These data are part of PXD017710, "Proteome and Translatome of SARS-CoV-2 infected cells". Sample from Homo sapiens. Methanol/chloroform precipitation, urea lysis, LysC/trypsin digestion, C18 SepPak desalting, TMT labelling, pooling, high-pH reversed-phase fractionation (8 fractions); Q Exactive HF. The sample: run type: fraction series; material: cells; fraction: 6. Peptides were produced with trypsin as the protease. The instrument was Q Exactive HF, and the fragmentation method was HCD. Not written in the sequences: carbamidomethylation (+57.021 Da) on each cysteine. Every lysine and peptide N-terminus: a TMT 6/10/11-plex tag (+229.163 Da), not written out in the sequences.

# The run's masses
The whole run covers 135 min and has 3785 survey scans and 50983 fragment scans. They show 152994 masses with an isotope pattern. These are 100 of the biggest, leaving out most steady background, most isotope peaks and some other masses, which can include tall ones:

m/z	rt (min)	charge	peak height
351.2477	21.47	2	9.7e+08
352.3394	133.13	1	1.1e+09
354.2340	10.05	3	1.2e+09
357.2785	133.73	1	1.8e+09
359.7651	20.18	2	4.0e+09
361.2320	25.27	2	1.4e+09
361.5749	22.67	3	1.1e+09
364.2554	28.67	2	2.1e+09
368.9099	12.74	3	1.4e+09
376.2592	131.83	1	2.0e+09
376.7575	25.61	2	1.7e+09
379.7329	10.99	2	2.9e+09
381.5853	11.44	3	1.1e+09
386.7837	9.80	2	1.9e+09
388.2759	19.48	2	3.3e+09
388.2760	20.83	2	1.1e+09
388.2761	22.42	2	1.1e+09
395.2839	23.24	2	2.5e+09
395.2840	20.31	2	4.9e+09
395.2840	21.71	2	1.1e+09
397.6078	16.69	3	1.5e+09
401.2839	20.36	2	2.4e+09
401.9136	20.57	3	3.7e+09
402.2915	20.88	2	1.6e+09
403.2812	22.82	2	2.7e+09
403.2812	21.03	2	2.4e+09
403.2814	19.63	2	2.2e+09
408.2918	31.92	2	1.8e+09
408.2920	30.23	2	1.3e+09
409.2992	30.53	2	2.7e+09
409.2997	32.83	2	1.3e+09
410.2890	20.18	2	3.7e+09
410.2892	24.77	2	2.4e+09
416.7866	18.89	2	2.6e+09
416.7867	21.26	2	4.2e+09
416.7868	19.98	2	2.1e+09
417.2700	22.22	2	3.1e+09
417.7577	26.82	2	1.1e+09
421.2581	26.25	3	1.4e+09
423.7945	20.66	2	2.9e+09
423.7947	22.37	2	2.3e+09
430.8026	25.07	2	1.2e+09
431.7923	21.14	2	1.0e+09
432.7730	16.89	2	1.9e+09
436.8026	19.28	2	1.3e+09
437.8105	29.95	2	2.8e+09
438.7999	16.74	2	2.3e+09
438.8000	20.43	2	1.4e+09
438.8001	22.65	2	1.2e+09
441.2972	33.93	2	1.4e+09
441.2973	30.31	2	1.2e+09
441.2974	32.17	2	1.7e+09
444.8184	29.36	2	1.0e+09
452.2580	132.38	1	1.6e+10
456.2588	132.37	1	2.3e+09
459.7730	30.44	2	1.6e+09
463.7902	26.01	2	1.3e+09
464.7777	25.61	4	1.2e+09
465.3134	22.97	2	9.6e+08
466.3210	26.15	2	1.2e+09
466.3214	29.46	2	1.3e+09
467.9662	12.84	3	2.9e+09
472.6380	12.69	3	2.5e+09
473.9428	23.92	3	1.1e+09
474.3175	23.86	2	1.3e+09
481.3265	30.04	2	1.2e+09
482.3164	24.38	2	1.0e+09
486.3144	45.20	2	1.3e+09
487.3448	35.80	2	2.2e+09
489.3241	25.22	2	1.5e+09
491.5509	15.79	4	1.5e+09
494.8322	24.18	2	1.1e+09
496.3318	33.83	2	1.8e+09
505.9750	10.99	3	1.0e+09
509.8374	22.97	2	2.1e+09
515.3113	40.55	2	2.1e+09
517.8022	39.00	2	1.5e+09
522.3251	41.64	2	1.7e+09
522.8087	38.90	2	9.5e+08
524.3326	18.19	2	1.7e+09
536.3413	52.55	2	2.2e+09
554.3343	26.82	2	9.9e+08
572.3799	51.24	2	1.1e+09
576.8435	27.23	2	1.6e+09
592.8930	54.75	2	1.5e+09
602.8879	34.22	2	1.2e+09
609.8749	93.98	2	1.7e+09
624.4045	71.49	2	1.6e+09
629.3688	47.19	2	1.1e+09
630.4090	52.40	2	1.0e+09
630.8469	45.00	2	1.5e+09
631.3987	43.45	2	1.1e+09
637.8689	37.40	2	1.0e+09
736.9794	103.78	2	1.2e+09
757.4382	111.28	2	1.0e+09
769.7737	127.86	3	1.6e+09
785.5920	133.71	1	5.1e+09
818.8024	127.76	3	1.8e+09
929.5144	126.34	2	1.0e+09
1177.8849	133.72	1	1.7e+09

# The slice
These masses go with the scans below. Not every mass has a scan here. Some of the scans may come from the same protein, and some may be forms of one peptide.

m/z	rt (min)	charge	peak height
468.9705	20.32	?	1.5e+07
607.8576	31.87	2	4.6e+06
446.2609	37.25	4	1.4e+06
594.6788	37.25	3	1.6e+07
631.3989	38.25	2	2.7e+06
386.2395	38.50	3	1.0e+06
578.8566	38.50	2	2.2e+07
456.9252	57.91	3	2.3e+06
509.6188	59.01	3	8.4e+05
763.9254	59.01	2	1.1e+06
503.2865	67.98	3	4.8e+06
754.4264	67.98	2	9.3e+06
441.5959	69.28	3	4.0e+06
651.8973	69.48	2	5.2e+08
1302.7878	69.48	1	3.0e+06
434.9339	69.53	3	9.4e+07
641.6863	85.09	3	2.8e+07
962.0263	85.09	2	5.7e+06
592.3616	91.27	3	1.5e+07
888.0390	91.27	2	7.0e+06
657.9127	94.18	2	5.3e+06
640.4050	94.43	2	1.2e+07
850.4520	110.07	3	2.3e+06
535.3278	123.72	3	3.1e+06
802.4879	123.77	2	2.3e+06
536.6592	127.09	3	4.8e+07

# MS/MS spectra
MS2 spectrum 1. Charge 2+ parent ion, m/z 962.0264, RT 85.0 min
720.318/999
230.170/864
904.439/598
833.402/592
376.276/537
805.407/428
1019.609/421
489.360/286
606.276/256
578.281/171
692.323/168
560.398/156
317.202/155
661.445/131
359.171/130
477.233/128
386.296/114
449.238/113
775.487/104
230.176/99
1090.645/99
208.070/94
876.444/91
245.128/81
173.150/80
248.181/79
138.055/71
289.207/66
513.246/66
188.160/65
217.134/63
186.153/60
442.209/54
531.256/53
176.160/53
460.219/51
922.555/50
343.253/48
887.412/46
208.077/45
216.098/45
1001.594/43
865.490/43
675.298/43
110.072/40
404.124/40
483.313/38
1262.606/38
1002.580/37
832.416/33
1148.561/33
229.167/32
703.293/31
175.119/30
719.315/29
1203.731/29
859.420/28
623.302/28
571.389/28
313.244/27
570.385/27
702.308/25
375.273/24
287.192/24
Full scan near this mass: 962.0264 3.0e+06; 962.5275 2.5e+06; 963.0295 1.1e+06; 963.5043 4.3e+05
Shortlist:
#1 SCENLAPFNTALK (very strong, 99%)
Protein: Aminoacyl tRNA synthase complex-interacting multifunctional protein 2 (AIMP2, Q13155)
Ions assigned:
- 376.276: y1
- 489.360: y2
- 560.398: y3
- 661.445: y4
- 775.487: y5
- 922.555: y6
- 1019.609: y7
- 1090.645: y8
- 1203.731: y9
- 317.202: b1
- 477.233: b2
- 606.276: b3
- 720.318: b4
- 833.402: b5
- 904.439: b6
- 1148.561: b8
- 1262.606: b9
- 1001.594: y7-18
- 1002.580: y7-17
- 702.308: b4-18
- 703.293: b4-17
- 887.412: b6-17
- 289.207: a1
- 449.238: a2
- 578.281: a3
- 692.323: a4
- 805.407: a5
- 876.444: a6
- 216.098: internal NT
- 217.134: internal PF-28
- 245.128: internal PF
- 359.171: internal PFN
- 404.124: internal CEN
- 460.219: internal PFNT
- 531.256: internal PFNTA
- 230.170: cleaved tag

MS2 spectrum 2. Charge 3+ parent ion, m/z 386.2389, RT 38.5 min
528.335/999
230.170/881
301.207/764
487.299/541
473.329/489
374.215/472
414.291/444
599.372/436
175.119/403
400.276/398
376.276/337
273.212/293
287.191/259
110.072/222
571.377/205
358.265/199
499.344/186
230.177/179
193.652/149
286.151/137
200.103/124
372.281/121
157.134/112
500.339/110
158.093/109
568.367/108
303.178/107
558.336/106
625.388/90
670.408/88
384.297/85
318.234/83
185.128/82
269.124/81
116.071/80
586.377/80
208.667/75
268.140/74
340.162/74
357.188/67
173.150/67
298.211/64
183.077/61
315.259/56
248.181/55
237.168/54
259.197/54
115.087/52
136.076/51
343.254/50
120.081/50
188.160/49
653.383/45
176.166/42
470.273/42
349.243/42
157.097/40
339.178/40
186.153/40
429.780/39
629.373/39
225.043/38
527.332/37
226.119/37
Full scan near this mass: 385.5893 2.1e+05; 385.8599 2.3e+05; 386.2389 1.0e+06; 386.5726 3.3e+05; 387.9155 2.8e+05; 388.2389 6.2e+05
Shortlist:
#1 AINAALAQR (very strong, 99%)
Protein: Transcription initiation factor IIA subunit 2 (GTF2A2, P52657)
Ions assigned:
- 175.119: y1
- 303.178: y2
- 374.215: y3
- 487.299: y4
- 558.336: y5
- 629.373: y6
- 301.207: b1
- 414.291: b2
- 528.335: b3
- 599.372: b4
- 670.408: b5
- 158.093: y1-17
- 286.151: y2-17
- 357.188: y3-17
- 470.273: y4-17
- 653.383: b5-17
- 273.212: a1
- 500.339: a3
- 571.377: a4
- 157.134: internal AL-28
- 185.128: internal AL
- 200.103: internal AQ
- 230.170: cleaved tag

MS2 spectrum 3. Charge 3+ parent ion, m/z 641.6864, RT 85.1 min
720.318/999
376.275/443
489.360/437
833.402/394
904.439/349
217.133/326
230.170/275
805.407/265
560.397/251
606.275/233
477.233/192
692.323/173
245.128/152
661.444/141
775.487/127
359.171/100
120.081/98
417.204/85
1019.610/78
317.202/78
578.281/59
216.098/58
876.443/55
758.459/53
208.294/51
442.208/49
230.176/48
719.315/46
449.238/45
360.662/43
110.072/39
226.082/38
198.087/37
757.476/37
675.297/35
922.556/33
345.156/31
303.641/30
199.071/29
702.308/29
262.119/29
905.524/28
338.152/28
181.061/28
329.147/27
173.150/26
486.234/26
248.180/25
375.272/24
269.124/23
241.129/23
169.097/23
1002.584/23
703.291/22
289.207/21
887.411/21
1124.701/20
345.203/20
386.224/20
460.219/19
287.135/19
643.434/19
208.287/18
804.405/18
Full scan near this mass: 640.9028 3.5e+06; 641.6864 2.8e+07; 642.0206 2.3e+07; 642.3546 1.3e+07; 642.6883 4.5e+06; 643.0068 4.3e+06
The same neutral mass as scan 1, in a different charge state and at about the same time. The peaks in common include scan 1's b6, y1, y2, y3, y4, y5, y6 and y7.
Shortlist:
#1 SCENLAPFNTALK (very strong, 99%)
Protein: Aminoacyl tRNA synthase complex-interacting multifunctional protein 2 (AIMP2, Q13155)
Ions assigned:
- 376.275: y1
- 489.360: y2
- 560.397: y3
- 661.444: y4
- 775.487: y5
- 922.556: y6
- 1019.610: y7
- 317.202: b1
- 477.233: b2
- 606.275: b3
- 720.318: b4
- 833.402: b5
- 904.439: b6
- 643.434: y4-18
- 757.476: y5-18
- 758.459: y5-17
- 905.524: y6-17
- 1002.584: y7-17
- 702.308: b4-18
- 703.291: b4-17
- 887.411: b6-17
- 289.207: a1
- 449.238: a2
- 578.281: a3
- 692.323: a4
- 805.407: a5
- 876.443: a6
- 169.097: internal AP
- 198.087: internal NT-18
- 216.098: internal NT
- 217.133: internal PF-28
- 245.128: internal PF
- 262.119: internal FN
- 269.124: internal NTA-18
- 287.135: internal NTA
- 359.171: internal PFN
- 460.219: internal PFNT
- 120.081: F immonium
- 230.170: cleaved tag

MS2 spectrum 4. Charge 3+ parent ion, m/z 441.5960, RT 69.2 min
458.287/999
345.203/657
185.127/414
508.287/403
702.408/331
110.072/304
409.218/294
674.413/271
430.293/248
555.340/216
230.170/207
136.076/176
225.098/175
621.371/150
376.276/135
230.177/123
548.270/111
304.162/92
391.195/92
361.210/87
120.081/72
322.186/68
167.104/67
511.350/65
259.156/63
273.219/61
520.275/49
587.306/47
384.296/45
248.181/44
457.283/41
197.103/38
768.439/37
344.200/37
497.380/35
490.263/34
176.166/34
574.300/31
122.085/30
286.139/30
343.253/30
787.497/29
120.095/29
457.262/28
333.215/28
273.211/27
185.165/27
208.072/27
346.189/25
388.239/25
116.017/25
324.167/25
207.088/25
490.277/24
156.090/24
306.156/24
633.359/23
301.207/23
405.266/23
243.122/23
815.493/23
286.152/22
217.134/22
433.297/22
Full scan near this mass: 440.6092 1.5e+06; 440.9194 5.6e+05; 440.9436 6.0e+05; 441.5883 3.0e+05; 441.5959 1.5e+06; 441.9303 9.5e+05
Shortlist:
#1 VEPFSGTK (very weak, 25%)
#2 none of these (moderate, 75%)
Protein: Serine/threonine-protein kinase H1 (PSKH1, P11801), if the peptide is right
Ions assigned:
- 376.276: y1
- 621.371: y4
- 768.439: y5
- 458.287: b2
- 555.340: b3
- 702.408: b4
- 430.293: a2
- 674.413: a4
- 120.081: F immonium
- 230.170: cleaved tag

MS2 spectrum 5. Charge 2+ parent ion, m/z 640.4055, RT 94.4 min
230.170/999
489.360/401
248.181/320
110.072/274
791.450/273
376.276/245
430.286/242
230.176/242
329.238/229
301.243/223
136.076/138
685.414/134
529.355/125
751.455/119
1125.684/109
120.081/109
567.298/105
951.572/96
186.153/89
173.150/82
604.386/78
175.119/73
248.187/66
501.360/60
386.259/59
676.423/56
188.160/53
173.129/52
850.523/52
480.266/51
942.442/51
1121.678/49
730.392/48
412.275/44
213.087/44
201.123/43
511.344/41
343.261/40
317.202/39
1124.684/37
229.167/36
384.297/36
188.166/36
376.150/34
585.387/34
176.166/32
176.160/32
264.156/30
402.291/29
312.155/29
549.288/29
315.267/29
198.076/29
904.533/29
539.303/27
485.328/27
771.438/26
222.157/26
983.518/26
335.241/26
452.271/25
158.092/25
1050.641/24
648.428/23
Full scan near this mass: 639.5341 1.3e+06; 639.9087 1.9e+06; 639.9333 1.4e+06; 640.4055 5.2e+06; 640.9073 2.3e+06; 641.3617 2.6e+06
Shortlist:
#1 VTVFDLK (very strong, 99%)
Protein: Periodic tryptophan protein 2 homolog (PWP2, Q15269)
Ions assigned:
- 376.276: y1
- 489.360: y2
- 604.386: y3
- 751.455: y4
- 850.523: y5
- 951.572: y6
- 329.238: b1
- 430.286: b2
- 529.355: b3
- 676.423: b4
- 791.450: b5
- 904.533: b6
- 412.275: b2-18
- 511.344: b3-18
- 301.243: a1
- 402.291: a2
- 501.360: a3
- 648.428: a4
- 120.081: F immonium
- 230.170: cleaved tag

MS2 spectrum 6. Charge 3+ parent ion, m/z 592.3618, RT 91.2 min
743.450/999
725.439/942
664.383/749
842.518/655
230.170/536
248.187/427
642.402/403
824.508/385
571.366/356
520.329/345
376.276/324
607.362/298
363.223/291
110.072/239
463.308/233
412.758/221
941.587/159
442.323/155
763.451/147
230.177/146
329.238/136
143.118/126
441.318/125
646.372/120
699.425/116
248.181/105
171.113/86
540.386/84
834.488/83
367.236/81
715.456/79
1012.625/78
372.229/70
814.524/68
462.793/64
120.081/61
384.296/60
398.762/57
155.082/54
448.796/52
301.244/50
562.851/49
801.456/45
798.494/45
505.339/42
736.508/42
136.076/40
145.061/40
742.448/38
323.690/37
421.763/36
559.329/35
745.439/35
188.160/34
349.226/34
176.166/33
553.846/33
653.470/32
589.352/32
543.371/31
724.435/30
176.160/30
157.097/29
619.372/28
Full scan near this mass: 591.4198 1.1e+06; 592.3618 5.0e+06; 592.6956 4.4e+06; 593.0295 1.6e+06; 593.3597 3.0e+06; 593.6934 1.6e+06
Shortlist:
#1 VLQ[Deamidated]ATVVAVGSGSK (very strong, 99%)
Protein: 10 kDa heat shock protein, mitochondrial (HSPE1, P61604)
Ions assigned:
- 376.276: y1
- 463.308: y2
- 520.329: y3
- 607.362: y4
- 664.383: y5
- 763.451: y6
- 834.488: y7
- 329.238: b1
- 442.323: b2
- 571.366: b3
- 642.402: b4
- 743.450: b5
- 842.518: b6
- 941.587: b7
- 1012.625: b8
- 589.352: y4-18
- 646.372: y5-18
- 323.690: y5-18^2
- 745.439: y6-18
- 725.439: b5-18
- 824.508: b6-18
- 301.244: a1
- 543.371: a3
- 715.456: a5
- 814.524: a6
- 143.118: internal VA-28
- 145.061: internal GS
- 157.097: internal VG
- 171.113: internal VA
- 230.170: cleaved tag

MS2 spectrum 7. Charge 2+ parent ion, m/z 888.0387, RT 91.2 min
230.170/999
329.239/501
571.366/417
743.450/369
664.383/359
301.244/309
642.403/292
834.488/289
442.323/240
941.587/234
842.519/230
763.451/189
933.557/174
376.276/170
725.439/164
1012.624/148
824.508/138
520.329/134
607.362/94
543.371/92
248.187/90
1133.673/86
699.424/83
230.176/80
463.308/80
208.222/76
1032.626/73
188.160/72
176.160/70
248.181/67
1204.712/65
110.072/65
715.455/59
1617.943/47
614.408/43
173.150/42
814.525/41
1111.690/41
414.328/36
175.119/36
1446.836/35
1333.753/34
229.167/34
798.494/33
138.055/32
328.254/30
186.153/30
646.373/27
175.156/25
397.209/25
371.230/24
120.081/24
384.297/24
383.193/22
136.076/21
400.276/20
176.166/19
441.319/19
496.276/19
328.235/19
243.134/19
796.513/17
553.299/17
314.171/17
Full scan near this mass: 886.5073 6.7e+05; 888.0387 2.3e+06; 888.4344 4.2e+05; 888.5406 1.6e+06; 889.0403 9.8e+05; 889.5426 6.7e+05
The same neutral mass as scan 6, in a different charge state and at about the same time. The peaks in common include scan 6's b8, y1, y2, y3, y4, y5, y6 and y7.
Shortlist:
#1 VLQ[Deamidated]ATVVAVGSGSK (very strong, 99%)
Protein: 10 kDa heat shock protein, mitochondrial (HSPE1, P61604)
Ions assigned:
- 376.276: y1
- 463.308: y2
- 520.329: y3
- 607.362: y4
- 664.383: y5
- 763.451: y6
- 834.488: y7
- 933.557: y8
- 1032.626: y9
- 1133.673: y10
- 1204.712: y11
- 1333.753: y12
- 1446.836: y13
- 329.239: b1
- 442.323: b2
- 571.366: b3
- 642.403: b4
- 743.450: b5
- 842.519: b6
- 941.587: b7
- 1012.624: b8
- 1111.690: b9
- 646.373: y5-18
- 725.439: b5-18
- 824.508: b6-18
- 301.244: a1
- 414.328: a2
- 543.371: a3
- 614.408: a4
- 715.455: a5
- 814.525: a6
- 243.134: internal LQ[Deamidated]
- 314.171: internal LQ[Deamidated]A
- 371.230: internal ATVV
- 230.170: cleaved tag

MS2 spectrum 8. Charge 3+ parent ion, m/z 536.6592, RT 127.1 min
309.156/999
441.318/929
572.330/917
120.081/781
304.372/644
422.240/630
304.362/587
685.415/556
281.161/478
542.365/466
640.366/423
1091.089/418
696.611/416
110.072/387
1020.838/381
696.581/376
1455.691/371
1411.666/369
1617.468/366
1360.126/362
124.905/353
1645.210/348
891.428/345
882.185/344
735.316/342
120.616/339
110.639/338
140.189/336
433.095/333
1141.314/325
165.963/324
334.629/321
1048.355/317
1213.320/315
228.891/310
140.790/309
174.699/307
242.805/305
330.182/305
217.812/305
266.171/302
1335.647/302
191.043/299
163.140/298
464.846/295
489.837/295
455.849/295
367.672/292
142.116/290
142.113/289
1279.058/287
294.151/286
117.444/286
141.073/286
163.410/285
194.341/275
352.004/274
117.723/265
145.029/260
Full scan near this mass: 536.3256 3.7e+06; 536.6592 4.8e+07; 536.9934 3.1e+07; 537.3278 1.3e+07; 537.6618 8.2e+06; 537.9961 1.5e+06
Shortlist: no reliable match

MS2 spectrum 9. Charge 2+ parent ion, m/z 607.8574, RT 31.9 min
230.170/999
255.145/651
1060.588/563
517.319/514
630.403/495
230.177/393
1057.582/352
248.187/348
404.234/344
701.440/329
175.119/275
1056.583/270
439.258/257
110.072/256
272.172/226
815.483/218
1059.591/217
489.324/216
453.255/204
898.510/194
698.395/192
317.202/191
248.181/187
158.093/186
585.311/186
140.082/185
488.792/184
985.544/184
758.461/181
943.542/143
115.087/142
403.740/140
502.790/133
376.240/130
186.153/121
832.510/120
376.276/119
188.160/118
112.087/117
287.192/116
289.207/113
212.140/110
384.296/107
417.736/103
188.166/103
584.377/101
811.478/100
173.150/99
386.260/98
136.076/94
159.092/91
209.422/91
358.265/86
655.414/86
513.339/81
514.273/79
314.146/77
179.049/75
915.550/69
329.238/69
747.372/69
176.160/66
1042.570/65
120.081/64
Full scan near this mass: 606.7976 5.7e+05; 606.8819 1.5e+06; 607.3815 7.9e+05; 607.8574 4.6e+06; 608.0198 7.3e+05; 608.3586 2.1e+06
Shortlist:
#1 SSILAGGQPR (very strong, 99%)
Protein: Guanine nucleotide-binding protein subunit beta-like protein 1 (GNB1L, Q9BYB4)
Ions assigned:
- 175.119: y1
- 272.172: y2
- 514.273: y5
- 585.311: y6
- 698.395: y7
- 811.478: y8
- 898.510: y9
- 317.202: b1
- 404.234: b2
- 517.319: b3
- 630.403: b4
- 701.440: b5
- 758.461: b6
- 815.483: b7
- 943.542: b8
- 158.093: y1-17
- 255.145: y2-17
- 289.207: a1
- 376.240: a2
- 489.324: a3
- 915.550: a8
- 314.146: internal AGGQ
- 112.087: R-17 immonium
- 230.170: cleaved tag

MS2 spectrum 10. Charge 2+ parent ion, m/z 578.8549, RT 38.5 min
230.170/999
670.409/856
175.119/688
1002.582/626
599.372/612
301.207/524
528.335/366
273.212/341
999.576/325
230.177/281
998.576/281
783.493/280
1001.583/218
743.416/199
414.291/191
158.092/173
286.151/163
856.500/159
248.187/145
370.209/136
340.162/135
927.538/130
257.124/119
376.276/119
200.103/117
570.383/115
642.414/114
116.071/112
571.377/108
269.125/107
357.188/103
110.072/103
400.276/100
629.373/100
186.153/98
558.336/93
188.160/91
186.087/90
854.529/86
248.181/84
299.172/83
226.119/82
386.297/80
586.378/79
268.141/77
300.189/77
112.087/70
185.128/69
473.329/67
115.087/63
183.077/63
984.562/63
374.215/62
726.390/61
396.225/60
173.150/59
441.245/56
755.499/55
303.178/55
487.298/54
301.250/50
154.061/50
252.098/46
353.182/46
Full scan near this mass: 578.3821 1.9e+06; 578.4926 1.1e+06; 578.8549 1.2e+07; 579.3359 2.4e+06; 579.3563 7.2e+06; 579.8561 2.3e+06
Same neutral mass as scan 2, in a different charge state and at about the same time. Shared peaks include that scan's b4, b5, y1, y2, y3, y4, y5 and y6.
Shortlist:
#1 AINAALAQR (very strong, 99%)
Protein: Transcription initiation factor IIA subunit 2 (GTF2A2, P52657)
Ions assigned:
- 175.119: y1
- 303.178: y2
- 374.215: y3
- 487.298: y4
- 558.336: y5
- 629.373: y6
- 743.416: y7
- 856.500: y8
- 301.207: b1
- 414.291: b2
- 528.335: b3
- 599.372: b4
- 670.409: b5
- 783.493: b6
- 854.529: b7
- 158.092: y1-17
- 286.151: y2-17
- 357.188: y3-17
- 726.390: y7-17
- 273.212: a1
- 386.297: a2
- 571.377: a4
- 642.414: a5
- 755.499: a6
- 185.128: internal AL
- 186.087: internal NA
- 200.103: internal AQ
- 257.124: internal NAA
- 299.172: internal INA
- 370.209: internal INAA
- 112.087: R-17 immonium
- 230.170: cleaved tag

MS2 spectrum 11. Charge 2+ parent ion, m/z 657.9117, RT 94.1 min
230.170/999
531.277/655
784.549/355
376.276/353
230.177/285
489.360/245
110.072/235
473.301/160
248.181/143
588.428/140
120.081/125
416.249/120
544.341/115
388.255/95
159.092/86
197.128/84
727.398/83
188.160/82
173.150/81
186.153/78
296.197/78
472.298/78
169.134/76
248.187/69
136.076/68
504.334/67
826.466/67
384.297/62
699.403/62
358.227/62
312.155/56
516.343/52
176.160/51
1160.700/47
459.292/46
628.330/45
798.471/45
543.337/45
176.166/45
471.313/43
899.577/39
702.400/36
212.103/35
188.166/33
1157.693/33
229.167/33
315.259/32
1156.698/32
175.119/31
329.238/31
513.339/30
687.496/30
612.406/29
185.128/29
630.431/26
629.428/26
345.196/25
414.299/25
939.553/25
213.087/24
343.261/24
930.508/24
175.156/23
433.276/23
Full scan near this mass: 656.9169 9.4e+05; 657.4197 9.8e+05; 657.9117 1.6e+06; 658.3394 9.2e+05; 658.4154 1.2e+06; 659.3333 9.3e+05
Shortlist:
#1 WDPVVLK (very strong, 99%)
Protein: U3 small nucleolar RNA-associated protein 14 homolog A (UTP14A, Q9BVJ6)
Ions assigned:
- 376.276: y1
- 489.360: y2
- 588.428: y3
- 687.496: y4
- 784.549: y5
- 899.577: y6
- 416.249: b1
- 531.277: b2
- 628.330: b3
- 727.398: b4
- 826.466: b5
- 939.553: b6
- 388.255: a1
- 699.403: a4
- 798.471: a5
- 296.197: internal PVV
- 312.155: internal DPV
- 159.092: W immonium
- 230.170: cleaved tag

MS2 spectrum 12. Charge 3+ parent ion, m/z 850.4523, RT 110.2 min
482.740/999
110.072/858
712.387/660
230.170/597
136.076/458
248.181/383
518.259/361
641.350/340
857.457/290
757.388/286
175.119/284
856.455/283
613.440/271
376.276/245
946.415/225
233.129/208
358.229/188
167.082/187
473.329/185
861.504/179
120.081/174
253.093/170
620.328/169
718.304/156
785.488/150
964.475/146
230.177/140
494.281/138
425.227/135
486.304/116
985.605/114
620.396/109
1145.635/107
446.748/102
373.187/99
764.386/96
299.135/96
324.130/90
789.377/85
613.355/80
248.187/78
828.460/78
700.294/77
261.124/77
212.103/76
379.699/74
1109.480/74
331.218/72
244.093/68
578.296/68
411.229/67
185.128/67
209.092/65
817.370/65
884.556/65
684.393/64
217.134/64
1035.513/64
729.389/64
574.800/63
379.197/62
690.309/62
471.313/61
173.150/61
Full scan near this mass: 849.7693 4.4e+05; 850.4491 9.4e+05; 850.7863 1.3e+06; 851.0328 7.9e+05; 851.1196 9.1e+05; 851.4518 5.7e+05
Shortlist:
#1 TYFAHDALQQCTVGDIVLLR (very strong, 99%)
Protein: Small ribosomal subunit protein uS17m (MRPS17, Q9Y2R5)
Ions assigned:
- 175.119: y1
- 613.440: y5
- 785.488: y7
- 884.556: y8
- 985.605: y9
- 1145.635: y10
- 331.218: b1
- 494.281: b2
- 641.350: b3
- 712.387: b4
- 425.227: b5^2
- 964.475: b6
- 482.740: b6^2
- 1035.513: b7
- 518.259: b7^2
- 574.800: b8^2
- 613.355: a3
- 684.393: a4
- 185.128: internal AL
- 253.093: internal HD
- 324.130: internal AHD
- 110.072: H immonium
- 120.081: F immonium
- 136.076: Y immonium
- 230.170: cleaved tag

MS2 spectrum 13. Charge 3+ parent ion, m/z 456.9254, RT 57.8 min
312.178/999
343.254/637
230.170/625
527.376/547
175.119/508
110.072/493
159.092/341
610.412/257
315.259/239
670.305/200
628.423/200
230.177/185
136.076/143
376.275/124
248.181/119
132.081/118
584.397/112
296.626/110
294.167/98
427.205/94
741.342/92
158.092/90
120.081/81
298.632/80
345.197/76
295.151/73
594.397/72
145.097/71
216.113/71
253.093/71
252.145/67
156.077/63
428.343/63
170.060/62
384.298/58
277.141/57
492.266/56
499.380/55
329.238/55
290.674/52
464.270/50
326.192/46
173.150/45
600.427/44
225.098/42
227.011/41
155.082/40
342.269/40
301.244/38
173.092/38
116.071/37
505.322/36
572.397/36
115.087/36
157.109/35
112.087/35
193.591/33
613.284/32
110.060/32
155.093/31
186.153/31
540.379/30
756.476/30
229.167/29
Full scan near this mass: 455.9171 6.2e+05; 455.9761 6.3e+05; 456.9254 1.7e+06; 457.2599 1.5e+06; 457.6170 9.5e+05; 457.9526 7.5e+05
Shortlist:
#1 ILATAGWDHR (very strong, 99%)
Protein: Guanine nucleotide-binding protein subunit beta-like protein 1 (GNB1L, Q9BYB4)
Ions assigned:
- 175.119: y1
- 312.178: y2
- 427.205: y3
- 613.284: y4
- 670.305: y5
- 741.342: y6
- 343.254: b1
- 527.376: b3
- 628.423: b4
- 756.476: b6
- 157.109: y1-18
- 158.092: y1-17
- 294.167: y2-18
- 295.151: y2-17
- 298.632: y4-17^2
- 610.412: b4-18
- 315.259: a1
- 428.343: a2
- 499.380: a3
- 600.427: a4
- 145.097: internal AT-28
- 155.082: internal AT-18
- 173.092: internal AT
- 225.098: internal DH-28
- 253.093: internal DH
- 110.072: H immonium
- 112.087: R-17 immonium
- 159.092: W immonium
- 230.170: cleaved tag

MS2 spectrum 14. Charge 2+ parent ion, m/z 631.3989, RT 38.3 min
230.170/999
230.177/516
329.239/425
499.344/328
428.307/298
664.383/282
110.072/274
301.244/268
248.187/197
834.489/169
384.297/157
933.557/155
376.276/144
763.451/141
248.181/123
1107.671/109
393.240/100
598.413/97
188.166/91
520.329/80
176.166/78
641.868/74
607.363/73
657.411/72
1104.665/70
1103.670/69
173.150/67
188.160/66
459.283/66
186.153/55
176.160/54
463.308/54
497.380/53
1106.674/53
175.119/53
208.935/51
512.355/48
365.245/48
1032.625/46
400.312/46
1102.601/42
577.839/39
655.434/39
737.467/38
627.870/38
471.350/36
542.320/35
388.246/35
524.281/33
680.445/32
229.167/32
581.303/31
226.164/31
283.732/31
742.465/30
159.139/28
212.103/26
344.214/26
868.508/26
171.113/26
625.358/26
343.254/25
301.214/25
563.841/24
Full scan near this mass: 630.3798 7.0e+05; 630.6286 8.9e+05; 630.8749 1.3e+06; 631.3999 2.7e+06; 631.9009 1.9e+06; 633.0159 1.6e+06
Relative to scan 7, this peptide measures about 513.28 Da lighter. Recurring here: scan 7's y1, y2, y3, y4, y5, y6, y7 and y8. Moved by the same mass: that scan's b7 to 428.307 (b2 here), b8 to 499.344 (b3 here), b9 to 598.413 (b4 here).
Shortlist:
#1 VVAVGSGSK (very strong, 99%)
Protein: 10 kDa heat shock protein, mitochondrial (HSPE1, P61604)
Ions assigned:
- 376.276: y1
- 463.308: y2
- 520.329: y3
- 607.363: y4
- 664.383: y5
- 763.451: y6
- 834.489: y7
- 933.557: y8
- 329.239: b1
- 428.307: b2
- 499.344: b3
- 598.413: b4
- 655.434: b5
- 742.465: b6
- 868.508: b8-18
- 301.244: a1
- 400.312: a2
- 471.350: a3
- 230.170: cleaved tag

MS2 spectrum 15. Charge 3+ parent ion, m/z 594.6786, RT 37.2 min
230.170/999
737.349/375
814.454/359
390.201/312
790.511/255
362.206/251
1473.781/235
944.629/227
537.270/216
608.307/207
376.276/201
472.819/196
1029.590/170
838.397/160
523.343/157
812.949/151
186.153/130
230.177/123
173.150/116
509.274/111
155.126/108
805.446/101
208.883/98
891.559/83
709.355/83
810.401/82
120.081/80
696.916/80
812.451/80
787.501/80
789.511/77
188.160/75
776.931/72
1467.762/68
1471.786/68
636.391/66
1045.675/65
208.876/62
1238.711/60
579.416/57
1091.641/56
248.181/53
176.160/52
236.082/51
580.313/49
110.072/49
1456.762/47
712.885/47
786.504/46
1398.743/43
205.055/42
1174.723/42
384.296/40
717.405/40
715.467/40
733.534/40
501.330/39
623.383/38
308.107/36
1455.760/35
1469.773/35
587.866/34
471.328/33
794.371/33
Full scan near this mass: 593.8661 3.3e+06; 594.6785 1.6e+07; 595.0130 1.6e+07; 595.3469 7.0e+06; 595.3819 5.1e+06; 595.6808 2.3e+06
Shortlist:
#1 CFAETPNKK (very strong, 99%)
Protein: 116 kDa U5 small nuclear ribonucleoprotein component (EFTUD2, Q15029)
Ions assigned:
- 376.276: y1
- 733.534: y2
- 944.629: y4
- 472.819: y4^2
- 1045.675: y5
- 523.343: y5^2
- 1174.723: y6
- 587.866: y6^2
- 623.383: y7^2
- 696.916: y8^2
- 390.201: b1
- 537.270: b2
- 608.307: b3
- 737.349: b4
- 838.397: b5
- 362.206: a1
- 509.274: a2
- 580.313: a3
- 709.355: a4
- 810.401: a5
- 120.081: F immonium
- 230.170: cleaved tag

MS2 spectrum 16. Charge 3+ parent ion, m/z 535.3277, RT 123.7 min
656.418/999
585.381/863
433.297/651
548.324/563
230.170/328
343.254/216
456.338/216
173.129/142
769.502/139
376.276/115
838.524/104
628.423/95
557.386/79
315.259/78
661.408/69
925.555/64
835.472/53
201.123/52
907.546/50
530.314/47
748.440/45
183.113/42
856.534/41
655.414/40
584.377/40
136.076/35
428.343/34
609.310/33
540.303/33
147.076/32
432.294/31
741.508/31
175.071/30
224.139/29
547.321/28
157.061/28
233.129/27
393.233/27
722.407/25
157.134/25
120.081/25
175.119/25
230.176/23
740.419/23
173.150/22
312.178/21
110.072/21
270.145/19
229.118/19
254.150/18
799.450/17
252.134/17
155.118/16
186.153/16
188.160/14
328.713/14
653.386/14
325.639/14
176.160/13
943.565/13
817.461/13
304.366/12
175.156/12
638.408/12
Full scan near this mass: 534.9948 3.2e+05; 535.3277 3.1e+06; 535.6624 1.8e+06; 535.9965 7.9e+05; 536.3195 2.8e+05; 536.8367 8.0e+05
Shortlist:
#1 LLEAISSLDGK (very strong, 99%)
Protein: U3 small nucleolar RNA-associated protein 14 homolog A (UTP14A, Q9BVJ6)
Ions assigned:
- 376.276: y1
- 433.297: y2
- 548.324: y3
- 661.408: y4
- 748.440: y5
- 835.472: y6
- 343.254: b1
- 456.338: b2
- 585.381: b3
- 656.418: b4
- 769.502: b5
- 856.534: b6
- 943.565: b7
- 530.314: y3-18
- 817.461: y6-18
- 638.408: b4-18
- 838.524: b6-18
- 925.555: b7-18
- 315.259: a1
- 428.343: a2
- 557.386: a3
- 628.423: a4
- 741.508: a5
- 147.076: internal SS-28
- 157.061: internal SS-18
- 173.129: internal IS-28
- 175.071: internal SS
- 183.113: internal IS-18
- 201.123: internal IS
- 229.118: internal LD
- 230.170: cleaved tag

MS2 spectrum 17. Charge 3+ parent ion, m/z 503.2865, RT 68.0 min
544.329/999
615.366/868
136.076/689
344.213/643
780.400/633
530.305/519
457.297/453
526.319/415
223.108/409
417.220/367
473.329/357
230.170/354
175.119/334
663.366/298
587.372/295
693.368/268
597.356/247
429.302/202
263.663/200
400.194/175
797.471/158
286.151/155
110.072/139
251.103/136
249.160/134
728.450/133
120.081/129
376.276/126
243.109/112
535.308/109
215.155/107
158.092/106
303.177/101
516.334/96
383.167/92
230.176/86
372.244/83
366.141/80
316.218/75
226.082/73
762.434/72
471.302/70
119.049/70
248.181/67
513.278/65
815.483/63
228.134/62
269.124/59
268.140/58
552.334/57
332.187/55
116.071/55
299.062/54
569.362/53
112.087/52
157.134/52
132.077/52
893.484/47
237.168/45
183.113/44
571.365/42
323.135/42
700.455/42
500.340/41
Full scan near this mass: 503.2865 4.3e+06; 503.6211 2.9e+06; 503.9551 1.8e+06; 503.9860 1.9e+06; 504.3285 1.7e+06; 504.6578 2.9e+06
Shortlist:
#1 NISAISYINQR (very strong, 99%)
Protein: RNA polymerase-associated protein RTF1 homolog (RTF1, Q92541)
Ions assigned:
- 175.119: y1
- 303.177: y2
- 417.220: y3
- 530.305: y4
- 693.368: y5
- 780.400: y6
- 893.484: y7
- 344.213: b1
- 457.297: b2
- 544.329: b3
- 615.366: b4
- 728.450: b5
- 815.483: b6
- 158.092: y1-17
- 286.151: y2-17
- 400.194: y3-17
- 513.278: y4-17
- 526.319: b3-18
- 597.356: b4-18
- 797.471: b6-18
- 316.218: a1
- 429.302: a2
- 516.334: a3
- 587.372: a4
- 700.455: a5
- 223.108: internal SY-28
- 228.134: internal IN
- 243.109: internal NQ
- 251.103: internal SY
- 112.087: R-17 immonium
- 136.076: Y immonium
- 230.170: cleaved tag

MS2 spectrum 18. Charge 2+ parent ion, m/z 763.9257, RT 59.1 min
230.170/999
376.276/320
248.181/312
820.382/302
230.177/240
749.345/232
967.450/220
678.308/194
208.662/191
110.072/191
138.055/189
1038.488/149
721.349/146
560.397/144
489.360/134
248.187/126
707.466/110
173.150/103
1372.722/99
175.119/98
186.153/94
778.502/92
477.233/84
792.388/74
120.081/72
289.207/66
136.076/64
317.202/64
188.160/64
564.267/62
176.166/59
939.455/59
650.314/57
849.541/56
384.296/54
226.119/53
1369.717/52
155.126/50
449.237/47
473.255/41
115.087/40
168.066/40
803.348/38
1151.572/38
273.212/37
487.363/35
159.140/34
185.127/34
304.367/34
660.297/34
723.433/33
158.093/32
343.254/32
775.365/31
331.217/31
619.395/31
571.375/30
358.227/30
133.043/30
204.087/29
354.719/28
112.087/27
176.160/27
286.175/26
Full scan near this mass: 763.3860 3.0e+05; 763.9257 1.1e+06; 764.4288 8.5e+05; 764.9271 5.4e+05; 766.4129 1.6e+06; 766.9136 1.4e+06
Shortlist:
#1 SCSNAAFALK (very strong, 99%)
Protein: AT-rich interactive domain-containing protein 2 (ARID2, Q68CP9)
Ions assigned:
- 376.276: y1
- 489.360: y2
- 560.397: y3
- 707.466: y4
- 778.502: y5
- 849.541: y6
- 317.202: b1
- 477.233: b2
- 564.267: b3
- 678.308: b4
- 749.345: b5
- 820.382: b6
- 967.450: b7
- 1038.488: b8
- 1151.572: b9
- 660.297: b4-18
- 803.348: b6-17
- 289.207: a1
- 449.237: a2
- 650.314: a4
- 721.349: a5
- 792.388: a6
- 939.455: a7
- 120.081: F immonium
- 133.043: C(cam) immonium
- 230.170: cleaved tag

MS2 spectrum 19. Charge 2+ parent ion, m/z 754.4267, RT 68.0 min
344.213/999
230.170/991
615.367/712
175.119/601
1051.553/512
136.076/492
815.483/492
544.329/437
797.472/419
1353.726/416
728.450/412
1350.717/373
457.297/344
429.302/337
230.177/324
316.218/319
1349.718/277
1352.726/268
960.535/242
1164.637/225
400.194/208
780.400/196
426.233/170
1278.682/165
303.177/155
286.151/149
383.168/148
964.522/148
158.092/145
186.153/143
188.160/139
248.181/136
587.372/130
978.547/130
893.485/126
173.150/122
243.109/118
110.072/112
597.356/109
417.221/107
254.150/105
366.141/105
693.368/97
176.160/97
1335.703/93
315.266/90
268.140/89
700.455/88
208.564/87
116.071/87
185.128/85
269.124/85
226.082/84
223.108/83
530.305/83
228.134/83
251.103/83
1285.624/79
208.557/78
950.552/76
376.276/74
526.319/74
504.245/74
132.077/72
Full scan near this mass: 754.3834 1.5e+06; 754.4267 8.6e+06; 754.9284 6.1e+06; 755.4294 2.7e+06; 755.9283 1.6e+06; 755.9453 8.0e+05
Same neutral mass as scan 17, at another charge and at about the same time. Recurring here: that scan's b6, y1, y2, y3, y4, y5, y6 and y7.
Shortlist:
#1 NISAISYINQR (very strong, 99%)
Protein: RNA polymerase-associated protein RTF1 homolog (RTF1, Q92541)
Ions assigned:
- 175.119: y1
- 303.177: y2
- 417.221: y3
- 530.305: y4
- 693.368: y5
- 780.400: y6
- 893.485: y7
- 964.522: y8
- 1051.553: y9
- 1164.637: y10
- 344.213: b1
- 457.297: b2
- 544.329: b3
- 615.367: b4
- 728.450: b5
- 815.483: b6
- 978.547: b7
- 158.092: y1-17
- 286.151: y2-17
- 400.194: y3-17
- 526.319: b3-18
- 597.356: b4-18
- 797.472: b6-18
- 960.535: b7-18
- 316.218: a1
- 429.302: a2
- 587.372: a4
- 700.455: a5
- 950.552: a7
- 185.128: internal AI
- 223.108: internal SY-28
- 228.134: internal IN
- 243.109: internal NQ
- 251.103: internal SY
- 136.076: Y immonium
- 230.170: cleaved tag

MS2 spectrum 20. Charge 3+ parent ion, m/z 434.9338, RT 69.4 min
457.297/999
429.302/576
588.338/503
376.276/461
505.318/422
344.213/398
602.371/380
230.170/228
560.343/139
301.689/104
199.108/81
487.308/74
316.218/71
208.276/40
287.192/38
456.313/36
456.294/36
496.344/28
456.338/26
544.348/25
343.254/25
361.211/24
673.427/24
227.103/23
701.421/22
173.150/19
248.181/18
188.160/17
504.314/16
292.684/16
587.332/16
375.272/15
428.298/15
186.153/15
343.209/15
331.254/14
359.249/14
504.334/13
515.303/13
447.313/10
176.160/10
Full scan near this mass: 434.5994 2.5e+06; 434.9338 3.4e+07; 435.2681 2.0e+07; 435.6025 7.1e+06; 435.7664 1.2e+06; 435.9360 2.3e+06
Shortlist:
#1 GGIMLPEK (very strong, 99%)
Protein: 10 kDa heat shock protein, mitochondrial (HSPE1, P61604)
Ions assigned:
- 376.276: y1
- 505.318: y2
- 602.371: y3
- 301.689: y3^2
- 287.192: b1
- 344.213: b2
- 457.297: b3
- 588.338: b4
- 701.421: b5
- 359.249: y1-17
- 487.308: y2-18
- 292.684: y3-18^2
- 316.218: a2
- 429.302: a3
- 560.343: a4
- 673.427: a5
- 199.108: internal PE-28
- 227.103: internal PE
- 230.170: cleaved tag

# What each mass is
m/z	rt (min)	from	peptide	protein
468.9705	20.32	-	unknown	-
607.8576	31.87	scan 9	SSILAGGQPR	GNB1L
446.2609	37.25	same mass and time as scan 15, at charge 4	CFAETPNKK	EFTUD2
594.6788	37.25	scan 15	CFAETPNKK	EFTUD2
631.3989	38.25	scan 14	VVAVGSGSK	HSPE1
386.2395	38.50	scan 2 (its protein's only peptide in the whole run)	AINAALAQR	GTF2A2 (rests on one peptide)
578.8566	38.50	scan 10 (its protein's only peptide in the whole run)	AINAALAQR	GTF2A2 (rests on one peptide)
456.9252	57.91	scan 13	ILATAGWDHR	GNB1L
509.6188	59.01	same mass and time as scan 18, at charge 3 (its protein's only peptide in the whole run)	SCSNAAFALK	ARID2 (rests on one peptide)
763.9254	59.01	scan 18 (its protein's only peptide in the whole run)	SCSNAAFALK	ARID2 (rests on one peptide)
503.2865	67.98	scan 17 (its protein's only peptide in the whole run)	NISAISYINQR	RTF1 (rests on one peptide)
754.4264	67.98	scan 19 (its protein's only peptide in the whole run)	NISAISYINQR	RTF1 (rests on one peptide)
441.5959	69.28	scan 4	VEPFSGTK (only a guess)	PSKH1, if the peptide is right
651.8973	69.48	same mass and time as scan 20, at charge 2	GGIMLPEK	HSPE1
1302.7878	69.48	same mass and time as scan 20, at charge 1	GGIMLPEK	HSPE1
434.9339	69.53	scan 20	GGIMLPEK	HSPE1
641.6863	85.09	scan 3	SCENLAPFNTALK	AIMP2
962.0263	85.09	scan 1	SCENLAPFNTALK	AIMP2
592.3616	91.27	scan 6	VLQ[Deamidated]ATVVAVGSGSK	HSPE1
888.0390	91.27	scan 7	VLQ[Deamidated]ATVVAVGSGSK	HSPE1
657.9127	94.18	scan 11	WDPVVLK	UTP14A
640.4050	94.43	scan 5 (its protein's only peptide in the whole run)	VTVFDLK	PWP2 (rests on one peptide)
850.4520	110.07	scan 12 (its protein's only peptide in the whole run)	TYFAHDALQQCTVGDIVLLR	MRPS17 (rests on one peptide)
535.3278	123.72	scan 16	LLEAISSLDGK	UTP14A
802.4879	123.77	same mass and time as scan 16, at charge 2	LLEAISSLDGK	UTP14A
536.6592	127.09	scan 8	unknown	-

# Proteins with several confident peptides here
- Scans 6, 7, 14 and 20: 3 peptides of 10 kDa heat shock protein, mitochondrial (HSPE1, P61604). These scans cover residues 29-36 and 41-54 of its 102 residues.
- Scans 9 and 13: 2 peptides of Guanine nucleotide-binding protein subunit beta-like protein 1 (GNB1L, Q9BYB4). These scans cover residues 118-127 and 267-276 of its 327 residues.
- Scans 11 and 16: 2 peptides of U3 small nucleolar RNA-associated protein 14 homolog A (UTP14A, Q9BVJ6). These scans cover residues 46-56 and 144-150 of its 771 residues.